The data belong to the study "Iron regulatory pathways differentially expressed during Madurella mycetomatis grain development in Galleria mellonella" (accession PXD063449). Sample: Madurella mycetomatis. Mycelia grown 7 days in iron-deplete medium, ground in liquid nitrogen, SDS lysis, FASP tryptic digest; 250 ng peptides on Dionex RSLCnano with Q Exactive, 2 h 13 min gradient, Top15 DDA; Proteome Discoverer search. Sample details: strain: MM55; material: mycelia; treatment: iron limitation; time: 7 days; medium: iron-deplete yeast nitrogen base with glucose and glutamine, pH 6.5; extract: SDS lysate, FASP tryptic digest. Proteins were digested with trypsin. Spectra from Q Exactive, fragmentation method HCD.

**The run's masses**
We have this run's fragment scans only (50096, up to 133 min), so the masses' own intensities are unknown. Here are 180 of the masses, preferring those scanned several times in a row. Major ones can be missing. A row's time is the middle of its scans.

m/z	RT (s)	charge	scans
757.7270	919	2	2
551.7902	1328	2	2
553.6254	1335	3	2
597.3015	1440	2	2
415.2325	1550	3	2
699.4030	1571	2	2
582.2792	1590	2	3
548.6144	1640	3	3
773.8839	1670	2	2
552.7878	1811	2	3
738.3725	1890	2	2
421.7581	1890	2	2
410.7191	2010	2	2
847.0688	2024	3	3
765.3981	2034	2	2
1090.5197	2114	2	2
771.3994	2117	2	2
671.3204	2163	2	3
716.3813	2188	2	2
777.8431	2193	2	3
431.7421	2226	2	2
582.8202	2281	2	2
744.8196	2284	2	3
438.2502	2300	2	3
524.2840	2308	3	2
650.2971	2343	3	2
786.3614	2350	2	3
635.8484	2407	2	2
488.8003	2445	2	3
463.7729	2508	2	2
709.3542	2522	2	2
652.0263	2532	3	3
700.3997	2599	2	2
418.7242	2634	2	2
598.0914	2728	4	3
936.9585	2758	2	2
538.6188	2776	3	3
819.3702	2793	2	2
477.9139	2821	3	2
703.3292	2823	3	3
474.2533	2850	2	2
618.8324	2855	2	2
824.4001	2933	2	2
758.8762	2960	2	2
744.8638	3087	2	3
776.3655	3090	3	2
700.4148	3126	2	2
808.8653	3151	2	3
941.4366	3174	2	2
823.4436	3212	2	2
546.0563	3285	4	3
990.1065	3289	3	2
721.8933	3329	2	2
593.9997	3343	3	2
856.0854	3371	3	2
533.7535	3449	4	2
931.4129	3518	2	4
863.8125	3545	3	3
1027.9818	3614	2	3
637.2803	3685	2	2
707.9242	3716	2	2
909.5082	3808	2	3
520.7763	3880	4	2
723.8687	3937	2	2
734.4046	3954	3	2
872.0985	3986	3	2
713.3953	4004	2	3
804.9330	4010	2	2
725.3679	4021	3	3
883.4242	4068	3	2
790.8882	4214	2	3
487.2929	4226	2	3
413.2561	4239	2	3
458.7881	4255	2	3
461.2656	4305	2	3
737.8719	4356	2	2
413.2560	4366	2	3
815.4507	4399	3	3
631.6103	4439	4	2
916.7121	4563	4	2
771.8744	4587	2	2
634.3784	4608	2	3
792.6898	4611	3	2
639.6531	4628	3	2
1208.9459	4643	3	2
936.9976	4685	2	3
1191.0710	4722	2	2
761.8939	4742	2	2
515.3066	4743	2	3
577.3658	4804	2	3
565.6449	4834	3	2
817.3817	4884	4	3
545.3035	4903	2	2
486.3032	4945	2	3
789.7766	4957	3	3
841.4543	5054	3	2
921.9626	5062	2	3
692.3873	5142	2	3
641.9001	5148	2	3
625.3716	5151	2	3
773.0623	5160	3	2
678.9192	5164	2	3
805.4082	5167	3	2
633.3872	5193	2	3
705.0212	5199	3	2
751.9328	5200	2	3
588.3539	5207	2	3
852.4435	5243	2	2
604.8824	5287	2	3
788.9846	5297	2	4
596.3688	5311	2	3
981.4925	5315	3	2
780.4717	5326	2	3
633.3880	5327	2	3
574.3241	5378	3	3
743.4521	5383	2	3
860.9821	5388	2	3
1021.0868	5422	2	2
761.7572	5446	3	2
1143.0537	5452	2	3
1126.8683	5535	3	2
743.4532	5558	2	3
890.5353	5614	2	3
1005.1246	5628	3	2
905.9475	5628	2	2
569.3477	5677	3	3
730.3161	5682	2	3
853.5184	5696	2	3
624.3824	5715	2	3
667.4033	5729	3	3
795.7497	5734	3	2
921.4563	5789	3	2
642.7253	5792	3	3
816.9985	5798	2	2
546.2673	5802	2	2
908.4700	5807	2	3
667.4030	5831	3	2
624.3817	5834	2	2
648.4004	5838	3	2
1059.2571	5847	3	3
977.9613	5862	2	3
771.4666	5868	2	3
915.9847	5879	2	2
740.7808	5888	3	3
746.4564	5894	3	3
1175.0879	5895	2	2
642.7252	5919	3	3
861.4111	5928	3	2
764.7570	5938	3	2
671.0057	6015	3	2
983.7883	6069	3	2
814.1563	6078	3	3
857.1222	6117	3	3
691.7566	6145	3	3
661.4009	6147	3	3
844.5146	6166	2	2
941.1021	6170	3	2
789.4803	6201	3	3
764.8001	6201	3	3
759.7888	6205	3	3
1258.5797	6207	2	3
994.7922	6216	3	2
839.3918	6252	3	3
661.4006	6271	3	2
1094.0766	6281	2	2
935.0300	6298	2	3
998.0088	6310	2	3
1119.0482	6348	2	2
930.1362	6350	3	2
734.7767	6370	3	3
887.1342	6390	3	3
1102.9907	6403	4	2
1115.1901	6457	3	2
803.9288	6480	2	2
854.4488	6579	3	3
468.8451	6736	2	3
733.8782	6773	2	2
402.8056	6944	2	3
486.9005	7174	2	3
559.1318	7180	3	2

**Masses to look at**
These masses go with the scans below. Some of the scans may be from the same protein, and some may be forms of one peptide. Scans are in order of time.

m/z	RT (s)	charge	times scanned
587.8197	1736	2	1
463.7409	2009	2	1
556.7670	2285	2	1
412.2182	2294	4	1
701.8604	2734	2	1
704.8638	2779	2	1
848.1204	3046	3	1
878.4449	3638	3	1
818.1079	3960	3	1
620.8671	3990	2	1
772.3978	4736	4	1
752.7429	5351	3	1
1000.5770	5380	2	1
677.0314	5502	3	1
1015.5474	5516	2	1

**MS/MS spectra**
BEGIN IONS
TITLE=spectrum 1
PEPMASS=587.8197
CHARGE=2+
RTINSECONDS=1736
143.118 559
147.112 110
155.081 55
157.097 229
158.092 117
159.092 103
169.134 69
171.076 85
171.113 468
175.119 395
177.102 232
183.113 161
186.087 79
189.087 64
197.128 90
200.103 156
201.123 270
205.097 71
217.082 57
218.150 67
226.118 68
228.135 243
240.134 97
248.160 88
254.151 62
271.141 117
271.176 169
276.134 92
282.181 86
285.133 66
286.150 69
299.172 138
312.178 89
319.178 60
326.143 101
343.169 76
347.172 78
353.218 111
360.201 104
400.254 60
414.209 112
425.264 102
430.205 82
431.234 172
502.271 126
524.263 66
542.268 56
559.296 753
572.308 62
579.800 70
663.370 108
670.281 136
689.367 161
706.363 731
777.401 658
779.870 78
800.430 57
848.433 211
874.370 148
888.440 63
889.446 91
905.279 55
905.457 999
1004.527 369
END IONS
Best hit: AVVGAAFGAAGQR
Conf.: 99%
Could also be: none found
Source protein: methylmalonate-semialdehyde dehydrogenase (CoA acylating) (MMYC01_207644, A0A175VVB8)
Marked peaks: 175.12 [y1]; 360.20 [y3]; 431.23 [y4]; 502.27 [y5]; 559.30 [y6]; 706.36 [y7]; 777.40 [y8]; 848.43 [y9]; 905.46 [y10]; 1004.53 [y11]; 171.11 [b2]; 158.09 [y1-NH3]; 286.15 [y2-NH3]; 343.17 [y3-NH3]; 414.21 [y4-NH3]; 542.27 [y6-NH3]; 888.44 [y10-NH3]; 143.12 [a2]; 157.10 [int(VG)]; 177.10 [int(FG-CO)]; 186.09 [int(GQ)]; 200.10 [int(GAA)]; 205.10 [int(FG)]; 228.14 [int(VGA)]; 276.13 [int(AFG)]; 299.17 [int(VGAA)]; 347.17 [int(GAAF)]

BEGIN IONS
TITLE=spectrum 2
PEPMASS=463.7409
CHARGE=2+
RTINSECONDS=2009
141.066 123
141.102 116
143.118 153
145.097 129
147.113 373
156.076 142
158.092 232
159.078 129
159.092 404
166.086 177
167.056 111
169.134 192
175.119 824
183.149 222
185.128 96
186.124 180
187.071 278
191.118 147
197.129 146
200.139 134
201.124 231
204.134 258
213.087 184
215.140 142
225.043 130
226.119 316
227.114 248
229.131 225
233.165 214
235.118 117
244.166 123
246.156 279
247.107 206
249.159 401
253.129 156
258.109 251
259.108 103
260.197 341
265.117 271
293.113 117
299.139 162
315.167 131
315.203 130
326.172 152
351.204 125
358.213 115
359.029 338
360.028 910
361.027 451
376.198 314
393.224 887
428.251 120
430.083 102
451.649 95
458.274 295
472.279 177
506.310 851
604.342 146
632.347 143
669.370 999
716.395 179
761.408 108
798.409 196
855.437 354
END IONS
Best hit: AGEYIFAR
Conf.: 99%
Could also be: none found
Source protein: methylmalonate-semialdehyde dehydrogenase (CoA acylating) (MMYC01_207644, A0A175VVB8)
Marked peaks: 175.12 [y1]; 246.16 [y2]; 393.22 [y3]; 506.31 [y4]; 669.37 [y5]; 798.41 [y6]; 855.44 [y7]; 258.11 [b3]; 158.09 [y1-NH3]; 229.13 [y2-NH3]; 376.20 [y3-NH3]

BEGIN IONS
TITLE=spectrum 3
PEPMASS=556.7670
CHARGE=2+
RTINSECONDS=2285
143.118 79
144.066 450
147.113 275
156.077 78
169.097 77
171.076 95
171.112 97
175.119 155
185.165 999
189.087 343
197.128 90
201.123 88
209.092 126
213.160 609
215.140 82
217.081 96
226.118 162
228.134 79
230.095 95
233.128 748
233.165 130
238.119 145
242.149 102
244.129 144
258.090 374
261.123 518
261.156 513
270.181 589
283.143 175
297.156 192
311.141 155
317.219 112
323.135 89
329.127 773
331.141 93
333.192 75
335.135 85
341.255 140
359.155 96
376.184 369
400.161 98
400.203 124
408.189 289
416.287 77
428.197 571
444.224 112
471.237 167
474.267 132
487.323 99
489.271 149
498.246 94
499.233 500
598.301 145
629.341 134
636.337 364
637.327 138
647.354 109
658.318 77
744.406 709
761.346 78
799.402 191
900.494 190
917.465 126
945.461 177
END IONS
Best hit: DTPYFIDNK
Conf.: 99%
Could also be: none found
Source protein: methylmalonate-semialdehyde dehydrogenase (CoA acylating) (MMYC01_207644, A0A175VVB8)
Marked peaks: 147.11 [y1]; 261.16 [y2]; 376.18 [y3]; 489.27 [y4]; 636.34 [y5]; 799.40 [y6]; 400.20 [y6²⁺]; 217.08 [b2]; 244.13 [y2-NH3]; 359.16 [y3-NH3]; 189.09 [a2]
Probably co-isolated: LVGVPC[+57.0215]AVAVK/2 at m/z 556.83, with 213.16 [b2]; 270.18 [b3]; 317.22 [y3]; 416.29 [y4]; 487.32 [y5]; 647.35 [y6]; 744.41 [y7]; 900.49 [y9]

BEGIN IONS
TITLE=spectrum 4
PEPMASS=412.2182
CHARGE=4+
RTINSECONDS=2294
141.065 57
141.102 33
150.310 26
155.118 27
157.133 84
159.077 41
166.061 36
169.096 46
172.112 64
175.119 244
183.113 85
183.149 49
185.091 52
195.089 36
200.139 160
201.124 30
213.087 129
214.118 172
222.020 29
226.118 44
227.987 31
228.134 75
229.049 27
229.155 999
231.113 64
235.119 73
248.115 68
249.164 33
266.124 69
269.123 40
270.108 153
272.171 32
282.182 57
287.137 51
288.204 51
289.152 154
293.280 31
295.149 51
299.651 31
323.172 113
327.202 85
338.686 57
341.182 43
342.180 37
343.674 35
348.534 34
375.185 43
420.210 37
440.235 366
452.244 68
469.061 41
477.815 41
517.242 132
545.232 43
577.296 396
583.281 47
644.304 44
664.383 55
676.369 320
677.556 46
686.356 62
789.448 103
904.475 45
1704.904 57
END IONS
Best hit: AGFPDGVVNIVHGAHR
Conf.: 99%
Could also be: none found
Source protein: methylmalonate-semialdehyde dehydrogenase (CoA acylating) (MMYC01_207644, A0A175VVB8)
Marked peaks: 175.12 [y1]; 440.24 [y4]; 577.30 [y5]; 289.15 [y5²⁺]; 676.37 [y6]; 338.69 [y6²⁺]; 789.45 [y7]; 545.23 [b6]; 644.30 [b7]; 295.15 [y2-NH3]; 517.24 [a6]; 266.12 [int(HGA)]; 270.11 [int(PDG)]; 327.20 [int(VNI)]

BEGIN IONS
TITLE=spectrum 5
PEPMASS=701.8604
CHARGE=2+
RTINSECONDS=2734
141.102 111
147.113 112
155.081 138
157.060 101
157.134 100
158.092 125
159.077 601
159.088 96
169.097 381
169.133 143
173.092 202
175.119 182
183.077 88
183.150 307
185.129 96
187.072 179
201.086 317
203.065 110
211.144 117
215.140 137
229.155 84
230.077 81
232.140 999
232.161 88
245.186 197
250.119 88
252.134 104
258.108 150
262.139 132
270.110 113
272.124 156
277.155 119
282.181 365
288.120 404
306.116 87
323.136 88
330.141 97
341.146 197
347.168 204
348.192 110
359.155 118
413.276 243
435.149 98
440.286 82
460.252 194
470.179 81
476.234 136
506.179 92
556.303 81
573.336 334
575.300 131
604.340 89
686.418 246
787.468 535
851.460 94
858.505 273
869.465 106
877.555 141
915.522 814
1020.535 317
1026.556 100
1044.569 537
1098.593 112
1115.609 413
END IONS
Best hit: SAEAEGATILLDGR
Conf.: 99%
Could also be: none found
Source protein: methylmalonate-semialdehyde dehydrogenase (CoA acylating) (MMYC01_207644, A0A175VVB8)
Marked peaks: 175.12 [y1]; 232.14 [y2]; 347.17 [y3]; 460.25 [y4]; 573.34 [y5]; 686.42 [y6]; 787.47 [y7]; 858.51 [y8]; 915.52 [y9]; 1044.57 [y10]; 1115.61 [y11]; 159.08 [b2]; 288.12 [b3]; 359.16 [b4]; 158.09 [y1-NH3]; 330.14 [y3-NH3]; 1026.56 [y10-H2O]; 270.11 [b3-H2O]; 341.15 [b4-H2O]; 155.08 [int(AT-H2O)]; 173.09 [int(AT)]; 183.08 [int(AE-H2O)]; 187.07 [int(EG)]; 201.09 [int(AE)]; 215.14 [int(TI)]; 258.11 [int(AEG)]; 272.12 [int(AEA)]

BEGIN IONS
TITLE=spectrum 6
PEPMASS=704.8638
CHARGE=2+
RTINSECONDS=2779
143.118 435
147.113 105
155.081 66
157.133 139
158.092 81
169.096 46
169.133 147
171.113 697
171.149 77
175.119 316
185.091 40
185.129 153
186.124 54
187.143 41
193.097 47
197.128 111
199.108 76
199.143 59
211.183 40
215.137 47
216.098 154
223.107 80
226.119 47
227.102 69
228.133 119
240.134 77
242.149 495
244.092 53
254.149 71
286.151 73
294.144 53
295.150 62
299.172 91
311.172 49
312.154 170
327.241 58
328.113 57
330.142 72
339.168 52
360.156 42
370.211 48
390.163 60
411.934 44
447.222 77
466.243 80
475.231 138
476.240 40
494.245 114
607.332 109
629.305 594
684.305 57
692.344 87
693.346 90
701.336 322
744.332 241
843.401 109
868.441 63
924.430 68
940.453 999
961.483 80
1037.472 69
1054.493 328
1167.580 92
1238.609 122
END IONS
Best hit: AVALNPVDYYQR
Conf.: 99%
Could also be: none found
Source protein: Zinc-binding alcohol dehydrogenase domain-containing protein cipB (MMYC01_209182, A0A175VQN4)
Marked peaks: 175.12 [y1]; 466.24 [y3]; 629.31 [y4]; 744.33 [y5]; 843.40 [y6]; 940.45 [y7]; 1054.49 [y8]; 1167.58 [y9]; 1238.61 [y10]; 171.11 [b2]; 242.15 [b3]; 158.09 [y1-NH3]; 286.15 [y2-NH3]; 1037.47 [y8-NH3]; 143.12 [a2]; 157.13 [int(AL-CO)]; 169.13 [int(PV-CO)]; 185.13 [int(AL)]; 197.13 [int(PV)]; 228.13 [int(LN)]; 299.17 [int(ALN)]; 311.17 [int(NPV)]; 312.15 [int(PVD)]

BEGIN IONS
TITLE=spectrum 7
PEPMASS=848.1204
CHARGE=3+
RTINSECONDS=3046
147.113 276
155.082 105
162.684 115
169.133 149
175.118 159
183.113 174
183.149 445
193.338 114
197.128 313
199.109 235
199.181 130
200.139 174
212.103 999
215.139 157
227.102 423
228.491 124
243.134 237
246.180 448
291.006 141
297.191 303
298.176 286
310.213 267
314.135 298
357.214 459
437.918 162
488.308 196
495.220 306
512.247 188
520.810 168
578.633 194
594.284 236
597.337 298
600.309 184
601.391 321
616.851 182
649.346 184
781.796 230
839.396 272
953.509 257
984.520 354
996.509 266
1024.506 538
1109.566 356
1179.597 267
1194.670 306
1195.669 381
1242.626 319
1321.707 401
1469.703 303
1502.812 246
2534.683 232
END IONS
Best hit: GGPLSVQERPTPEPGPNEVLIEVK
Conf.: 90%
Could also be: none found
Source protein: Zinc-binding alcohol dehydrogenase domain-containing protein cipB (MMYC01_209182, A0A175VQN4)
Marked peaks: 147.11 [y1]; 246.18 [y2]; 488.31 [y4]; 601.39 [y5]; 1194.67 [y11]; 212.10 [b3]; 357.21 [y3-H2O]; 298.18 [int(PLS)]; 495.22 [int(PGPNE)]; 594.28 [int(PGPNEV)]; 1195.67 [y11 isotope]

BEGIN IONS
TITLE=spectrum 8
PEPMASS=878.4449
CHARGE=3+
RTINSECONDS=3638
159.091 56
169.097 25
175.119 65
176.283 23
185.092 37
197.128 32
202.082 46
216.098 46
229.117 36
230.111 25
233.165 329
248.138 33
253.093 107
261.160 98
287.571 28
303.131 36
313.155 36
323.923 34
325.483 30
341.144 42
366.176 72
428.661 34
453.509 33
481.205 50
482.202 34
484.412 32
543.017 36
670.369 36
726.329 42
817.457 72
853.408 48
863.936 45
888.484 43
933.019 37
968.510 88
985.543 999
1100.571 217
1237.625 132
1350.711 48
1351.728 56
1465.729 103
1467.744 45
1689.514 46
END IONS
Best hit: FLNSNTTQFIDLHDPATNNLVTR via the M+2 peak
Conf.: 90%
Could also be: none found
Source protein: methylmalonate-semialdehyde dehydrogenase (CoA acylating) (MMYC01_207644, A0A175VVB8)
Marked peaks: 175.12 [y1]; 817.46 [y7]; 888.48 [y8]; 985.54 [y9]; 1100.57 [y10]; 1237.63 [y11]; 1350.71 [y12]; 1465.73 [y13]; 261.16 [b2]; 968.51 [y9-NH3]; 233.17 [a2]; 169.10 [int(PA)]; 202.08 [int(NS)]; 216.10 [int(NT)]; 229.12 [int(ID)]; 230.11 [int(TQ)]; 253.09 [int(HD)]; 303.13 [int(SNT)]; 366.18 [int(DLH)]; 481.21 [int(DLHD)]

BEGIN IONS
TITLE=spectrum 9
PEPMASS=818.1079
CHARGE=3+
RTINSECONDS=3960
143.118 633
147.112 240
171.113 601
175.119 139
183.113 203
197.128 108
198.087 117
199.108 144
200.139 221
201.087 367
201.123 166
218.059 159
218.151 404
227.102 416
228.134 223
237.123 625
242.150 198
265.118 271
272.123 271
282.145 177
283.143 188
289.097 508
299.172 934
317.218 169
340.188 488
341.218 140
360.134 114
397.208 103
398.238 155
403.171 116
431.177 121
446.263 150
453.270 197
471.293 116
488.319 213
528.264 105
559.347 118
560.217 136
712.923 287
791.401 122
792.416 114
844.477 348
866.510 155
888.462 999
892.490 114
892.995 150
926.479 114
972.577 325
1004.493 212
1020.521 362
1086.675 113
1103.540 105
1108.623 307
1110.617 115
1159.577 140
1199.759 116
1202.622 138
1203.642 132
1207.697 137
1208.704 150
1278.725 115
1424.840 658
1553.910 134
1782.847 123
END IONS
Best hit: GLQVAEAAC[+57.0215]GAPELLKGEVLEVAK
Conf.: 99%
Could also be: none found
Source protein: methylmalonate-semialdehyde dehydrogenase (CoA acylating) (MMYC01_207644, A0A175VVB8)
Marked peaks: 147.11 [y1]; 218.15 [y2]; 317.22 [y3]; 446.26 [y4]; 559.35 [y5]; 844.48 [y8]; 972.58 [y9]; 1424.84 [y13]; 712.92 [y13²⁺]; 892.49 [y17²⁺]; 171.11 [b2]; 299.17 [b3]; 398.24 [b4]; 200.14 [y2-H2O]; 201.12 [y2-NH3]; 282.15 [b3-NH3]; 143.12 [a2]; 272.12 [int(AEA)]; 289.10 [int(AC[+57.0215]G)]; 340.19 [int(PEL)]; 341.22 [int(LQV)]; 360.13 [int(AAC[+57.0215]G)]; 453.27 [int(PELL)]; 893.00 [y17²⁺ isotope]

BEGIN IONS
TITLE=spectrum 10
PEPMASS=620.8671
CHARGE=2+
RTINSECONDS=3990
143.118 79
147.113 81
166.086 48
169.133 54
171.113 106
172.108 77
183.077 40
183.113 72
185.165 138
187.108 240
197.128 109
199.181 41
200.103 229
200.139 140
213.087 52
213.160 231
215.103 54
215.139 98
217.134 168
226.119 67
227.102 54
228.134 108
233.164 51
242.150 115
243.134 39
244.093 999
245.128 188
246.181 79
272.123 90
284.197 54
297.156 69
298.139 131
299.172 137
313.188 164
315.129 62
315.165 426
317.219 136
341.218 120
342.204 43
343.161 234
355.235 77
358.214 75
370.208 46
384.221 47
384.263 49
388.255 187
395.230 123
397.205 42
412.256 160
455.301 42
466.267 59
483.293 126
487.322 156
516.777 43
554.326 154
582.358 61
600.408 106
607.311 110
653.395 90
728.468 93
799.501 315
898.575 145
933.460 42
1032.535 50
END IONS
Best hit: AGDVVAQIVAAVK
Conf.: 99%
Could also be: none found
Source protein: Zinc-binding alcohol dehydrogenase domain-containing protein cipB (MMYC01_209182, A0A175VQN4)
Marked peaks: 147.11 [y1]; 246.18 [y2]; 317.22 [y3]; 388.26 [y4]; 487.32 [y5]; 600.41 [y6]; 728.47 [y7]; 799.50 [y8]; 898.58 [y9]; 244.09 [b3]; 343.16 [b4]; 315.17 [a4]; 242.15 [int(VAA)]; 272.12 [int(GDV)]; 284.20 [int(IVA)]; 299.17 [int(VAQ)]; 313.19 [int(AQI)]; 341.22 [int(QIV)]; 355.24 [int(IVAA)]; 412.26 [int(VAQI)]

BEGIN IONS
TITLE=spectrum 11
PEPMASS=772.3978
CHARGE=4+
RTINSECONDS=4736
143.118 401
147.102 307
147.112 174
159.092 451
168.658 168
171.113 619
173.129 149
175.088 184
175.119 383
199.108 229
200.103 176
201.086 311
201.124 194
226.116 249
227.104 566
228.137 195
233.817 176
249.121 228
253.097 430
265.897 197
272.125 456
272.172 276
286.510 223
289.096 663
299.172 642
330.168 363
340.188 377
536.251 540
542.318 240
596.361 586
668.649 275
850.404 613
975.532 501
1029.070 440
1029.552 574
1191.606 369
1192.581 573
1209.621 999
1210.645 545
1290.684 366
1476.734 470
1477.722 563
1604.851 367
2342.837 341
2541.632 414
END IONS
Best hit: GLQVAEAAC[+57.0215]GAPELLKGEVLEVAKDMETR via the M+2 peak
Conf.: 90%
Could also be: none found
Source protein: methylmalonate-semialdehyde dehydrogenase (CoA acylating) (MMYC01_207644, A0A175VVB8)
Marked peaks: 175.12 [y1]; 536.25 [y4]; 850.40 [y7]; 1191.61 [y10]; 1290.68 [y11]; 1476.73 [y13]; 1604.85 [y14]; 1029.07 [y18²⁺]; 171.11 [b2]; 299.17 [b3]; 143.12 [a2]; 272.13 [int(AEA)]; 289.10 [int(AC[+57.0215]G)]; 340.19 [int(PEL)]

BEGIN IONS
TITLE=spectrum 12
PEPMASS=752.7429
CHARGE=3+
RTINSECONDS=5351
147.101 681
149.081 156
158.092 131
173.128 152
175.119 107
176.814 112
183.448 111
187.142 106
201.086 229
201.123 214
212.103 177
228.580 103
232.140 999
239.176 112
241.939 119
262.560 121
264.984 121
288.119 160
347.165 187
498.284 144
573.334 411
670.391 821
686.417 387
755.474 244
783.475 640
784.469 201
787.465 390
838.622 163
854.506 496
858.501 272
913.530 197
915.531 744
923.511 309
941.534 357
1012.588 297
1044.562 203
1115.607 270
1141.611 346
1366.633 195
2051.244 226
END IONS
Against scan 5, the neutral mass is about 853.50 Da heavier. Recurring here: scan 5's y3, y5, y6, y7, y8, y9, y10 and y11. Moved by the same mass: that scan's b2 to 1012.59 (b10 here), b3 to 1141.61 (b11 here).
Best hit: ARIESLIASAEAEGATILLDGR
Conf.: 99%
Could also be: none found
Source protein: methylmalonate-semialdehyde dehydrogenase (CoA acylating) (MMYC01_207644, A0A175VVB8)
Marked peaks: 175.12 [y1]; 232.14 [y2]; 347.17 [y3]; 573.33 [y5]; 686.42 [y6]; 787.47 [y7]; 858.50 [y8]; 915.53 [y9]; 1044.56 [y10]; 1115.61 [y11]; 670.39 [b6]; 783.48 [b7]; 854.51 [b8]; 941.53 [b9]; 1012.59 [b10]; 1141.61 [b11]; 158.09 [y1-NH3]; 498.28 [b10-NH3²⁺]; 755.47 [a7]; 173.13 [int(SL-CO)]; 201.09 [int(AE)]; 201.12 [int(SL)]; 288.12 [int(SAE)]

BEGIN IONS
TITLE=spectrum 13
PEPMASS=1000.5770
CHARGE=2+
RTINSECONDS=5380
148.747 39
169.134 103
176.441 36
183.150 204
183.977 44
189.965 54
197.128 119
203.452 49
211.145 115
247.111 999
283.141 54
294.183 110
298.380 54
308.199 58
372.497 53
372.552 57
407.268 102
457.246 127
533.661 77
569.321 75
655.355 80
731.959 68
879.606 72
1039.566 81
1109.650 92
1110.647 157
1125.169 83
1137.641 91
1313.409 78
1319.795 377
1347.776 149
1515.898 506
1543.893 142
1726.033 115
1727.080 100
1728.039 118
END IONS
Best hit: RIEAGQVGINVPIPVPLPM
Conf.: 80%
Could also be: anything else (20%)
Source protein: methylmalonate-semialdehyde dehydrogenase (CoA acylating) (MMYC01_207644, A0A175VVB8), if the peptide is right
Marked peaks: 247.11 [y2]; 457.25 [y4]; 655.36 [b6]; 1137.64 [b11]; 569.32 [b11²⁺]; 1347.78 [b13]; 1543.89 [b15]; 1515.90 [a15]; 294.18 [int(PVP)]; 308.20 [int(PIP)]; 407.27 [int(VPIP)]

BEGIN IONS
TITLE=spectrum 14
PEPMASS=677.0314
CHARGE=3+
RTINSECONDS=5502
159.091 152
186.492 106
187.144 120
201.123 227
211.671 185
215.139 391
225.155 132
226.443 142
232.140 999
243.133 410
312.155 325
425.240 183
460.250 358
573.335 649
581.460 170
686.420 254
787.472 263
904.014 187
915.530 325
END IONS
Relative to scan 12, the neutral mass is about 227.13 Da lighter. The peaks in common include that scan's y2, y5, y6, y7 and y9.
Best hit: IESLIASAEAEGATILLDGR
Conf.: 90%
Could also be: none found
Source protein: methylmalonate-semialdehyde dehydrogenase (CoA acylating) (MMYC01_207644, A0A175VVB8)
Marked peaks: 232.14 [y2]; 460.25 [y4]; 573.34 [y5]; 686.42 [y6]; 787.47 [y7]; 915.53 [y9]; 243.13 [b2]; 312.16 [b3-H2O]; 425.24 [b4-H2O]; 215.14 [a2]; 201.12 [int(SL)]

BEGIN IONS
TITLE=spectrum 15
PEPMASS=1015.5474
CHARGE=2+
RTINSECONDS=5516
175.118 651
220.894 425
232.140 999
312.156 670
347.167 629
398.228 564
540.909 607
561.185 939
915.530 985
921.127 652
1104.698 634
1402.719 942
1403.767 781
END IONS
Best hit: IESLIASAEAEGATILLDGR via the M+1 peak
Conf.: 90%
Could also be: none found
Source protein: methylmalonate-semialdehyde dehydrogenase (CoA acylating) (MMYC01_207644, A0A175VVB8)
Marked peaks: 175.12 [y1]; 232.14 [y2]; 347.17 [y3]; 915.53 [y9]; 1402.72 [y14]; 312.16 [b3-H2O]

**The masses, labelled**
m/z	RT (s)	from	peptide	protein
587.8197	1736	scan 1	AVVGAAFGAAGQR	methylmalonate-semialdehyde dehydrogenase (CoA acylating) (A0A175VVB8)
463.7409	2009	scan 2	AGEYIFAR	methylmalonate-semialdehyde dehydrogenase (CoA acylating) (A0A175VVB8)
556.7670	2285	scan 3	DTPYFIDNK	methylmalonate-semialdehyde dehydrogenase (CoA acylating) (A0A175VVB8)
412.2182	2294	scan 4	AGFPDGVVNIVHGAHR	methylmalonate-semialdehyde dehydrogenase (CoA acylating) (A0A175VVB8)
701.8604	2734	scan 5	SAEAEGATILLDGR	methylmalonate-semialdehyde dehydrogenase (CoA acylating) (A0A175VVB8)
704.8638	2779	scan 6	AVALNPVDYYQR	Zinc-binding alcohol dehydrogenase domain-containing protein cipB (A0A175VQN4)
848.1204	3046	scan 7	GGPLSVQERPTPEPGPNEVLIEVK	Zinc-binding alcohol dehydrogenase domain-containing protein cipB (A0A175VQN4)
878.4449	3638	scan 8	FLNSNTTQFIDLHDPATNNLVTR via the M+2 peak	methylmalonate-semialdehyde dehydrogenase (CoA acylating) (A0A175VVB8)
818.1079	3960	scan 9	GLQVAEAAC[+57.0215]GAPELLKGEVLEVAK	methylmalonate-semialdehyde dehydrogenase (CoA acylating) (A0A175VVB8)
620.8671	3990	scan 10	AGDVVAQIVAAVK	Zinc-binding alcohol dehydrogenase domain-containing protein cipB (A0A175VQN4)
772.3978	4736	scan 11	GLQVAEAAC[+57.0215]GAPELLKGEVLEVAKDMETR via the M+2 peak	methylmalonate-semialdehyde dehydrogenase (CoA acylating) (A0A175VVB8)
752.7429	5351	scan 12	ARIESLIASAEAEGATILLDGR	methylmalonate-semialdehyde dehydrogenase (CoA acylating) (A0A175VVB8)
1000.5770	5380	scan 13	RIEAGQVGINVPIPVPLPM (uncertain)	methylmalonate-semialdehyde dehydrogenase (CoA acylating) (A0A175VVB8), if the peptide is right
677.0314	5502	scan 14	IESLIASAEAEGATILLDGR	methylmalonate-semialdehyde dehydrogenase (CoA acylating) (A0A175VVB8)
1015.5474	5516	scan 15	IESLIASAEAEGATILLDGR via the M+1 peak	methylmalonate-semialdehyde dehydrogenase (CoA acylating) (A0A175VVB8)

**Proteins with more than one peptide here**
- Scans 1, 2, 3, 4, 5, 8, 9, 11, 12, 14 and 15: 10 peptides of methylmalonate-semialdehyde dehydrogenase (CoA acylating) (MMYC01_207644, A0A175VVB8). These scans cover residues 87-118, 189-217, 275-290, 312-319, 351-363 and 412-433 of its 583 residues. Scan 13 may belong here too.
- Scans 6, 7 and 10: 3 peptides of Zinc-binding alcohol dehydrogenase domain-containing protein cipB (MMYC01_209182, A0A175VQN4). These scans cover residues 14-49 and 211-223 of its 345 residues.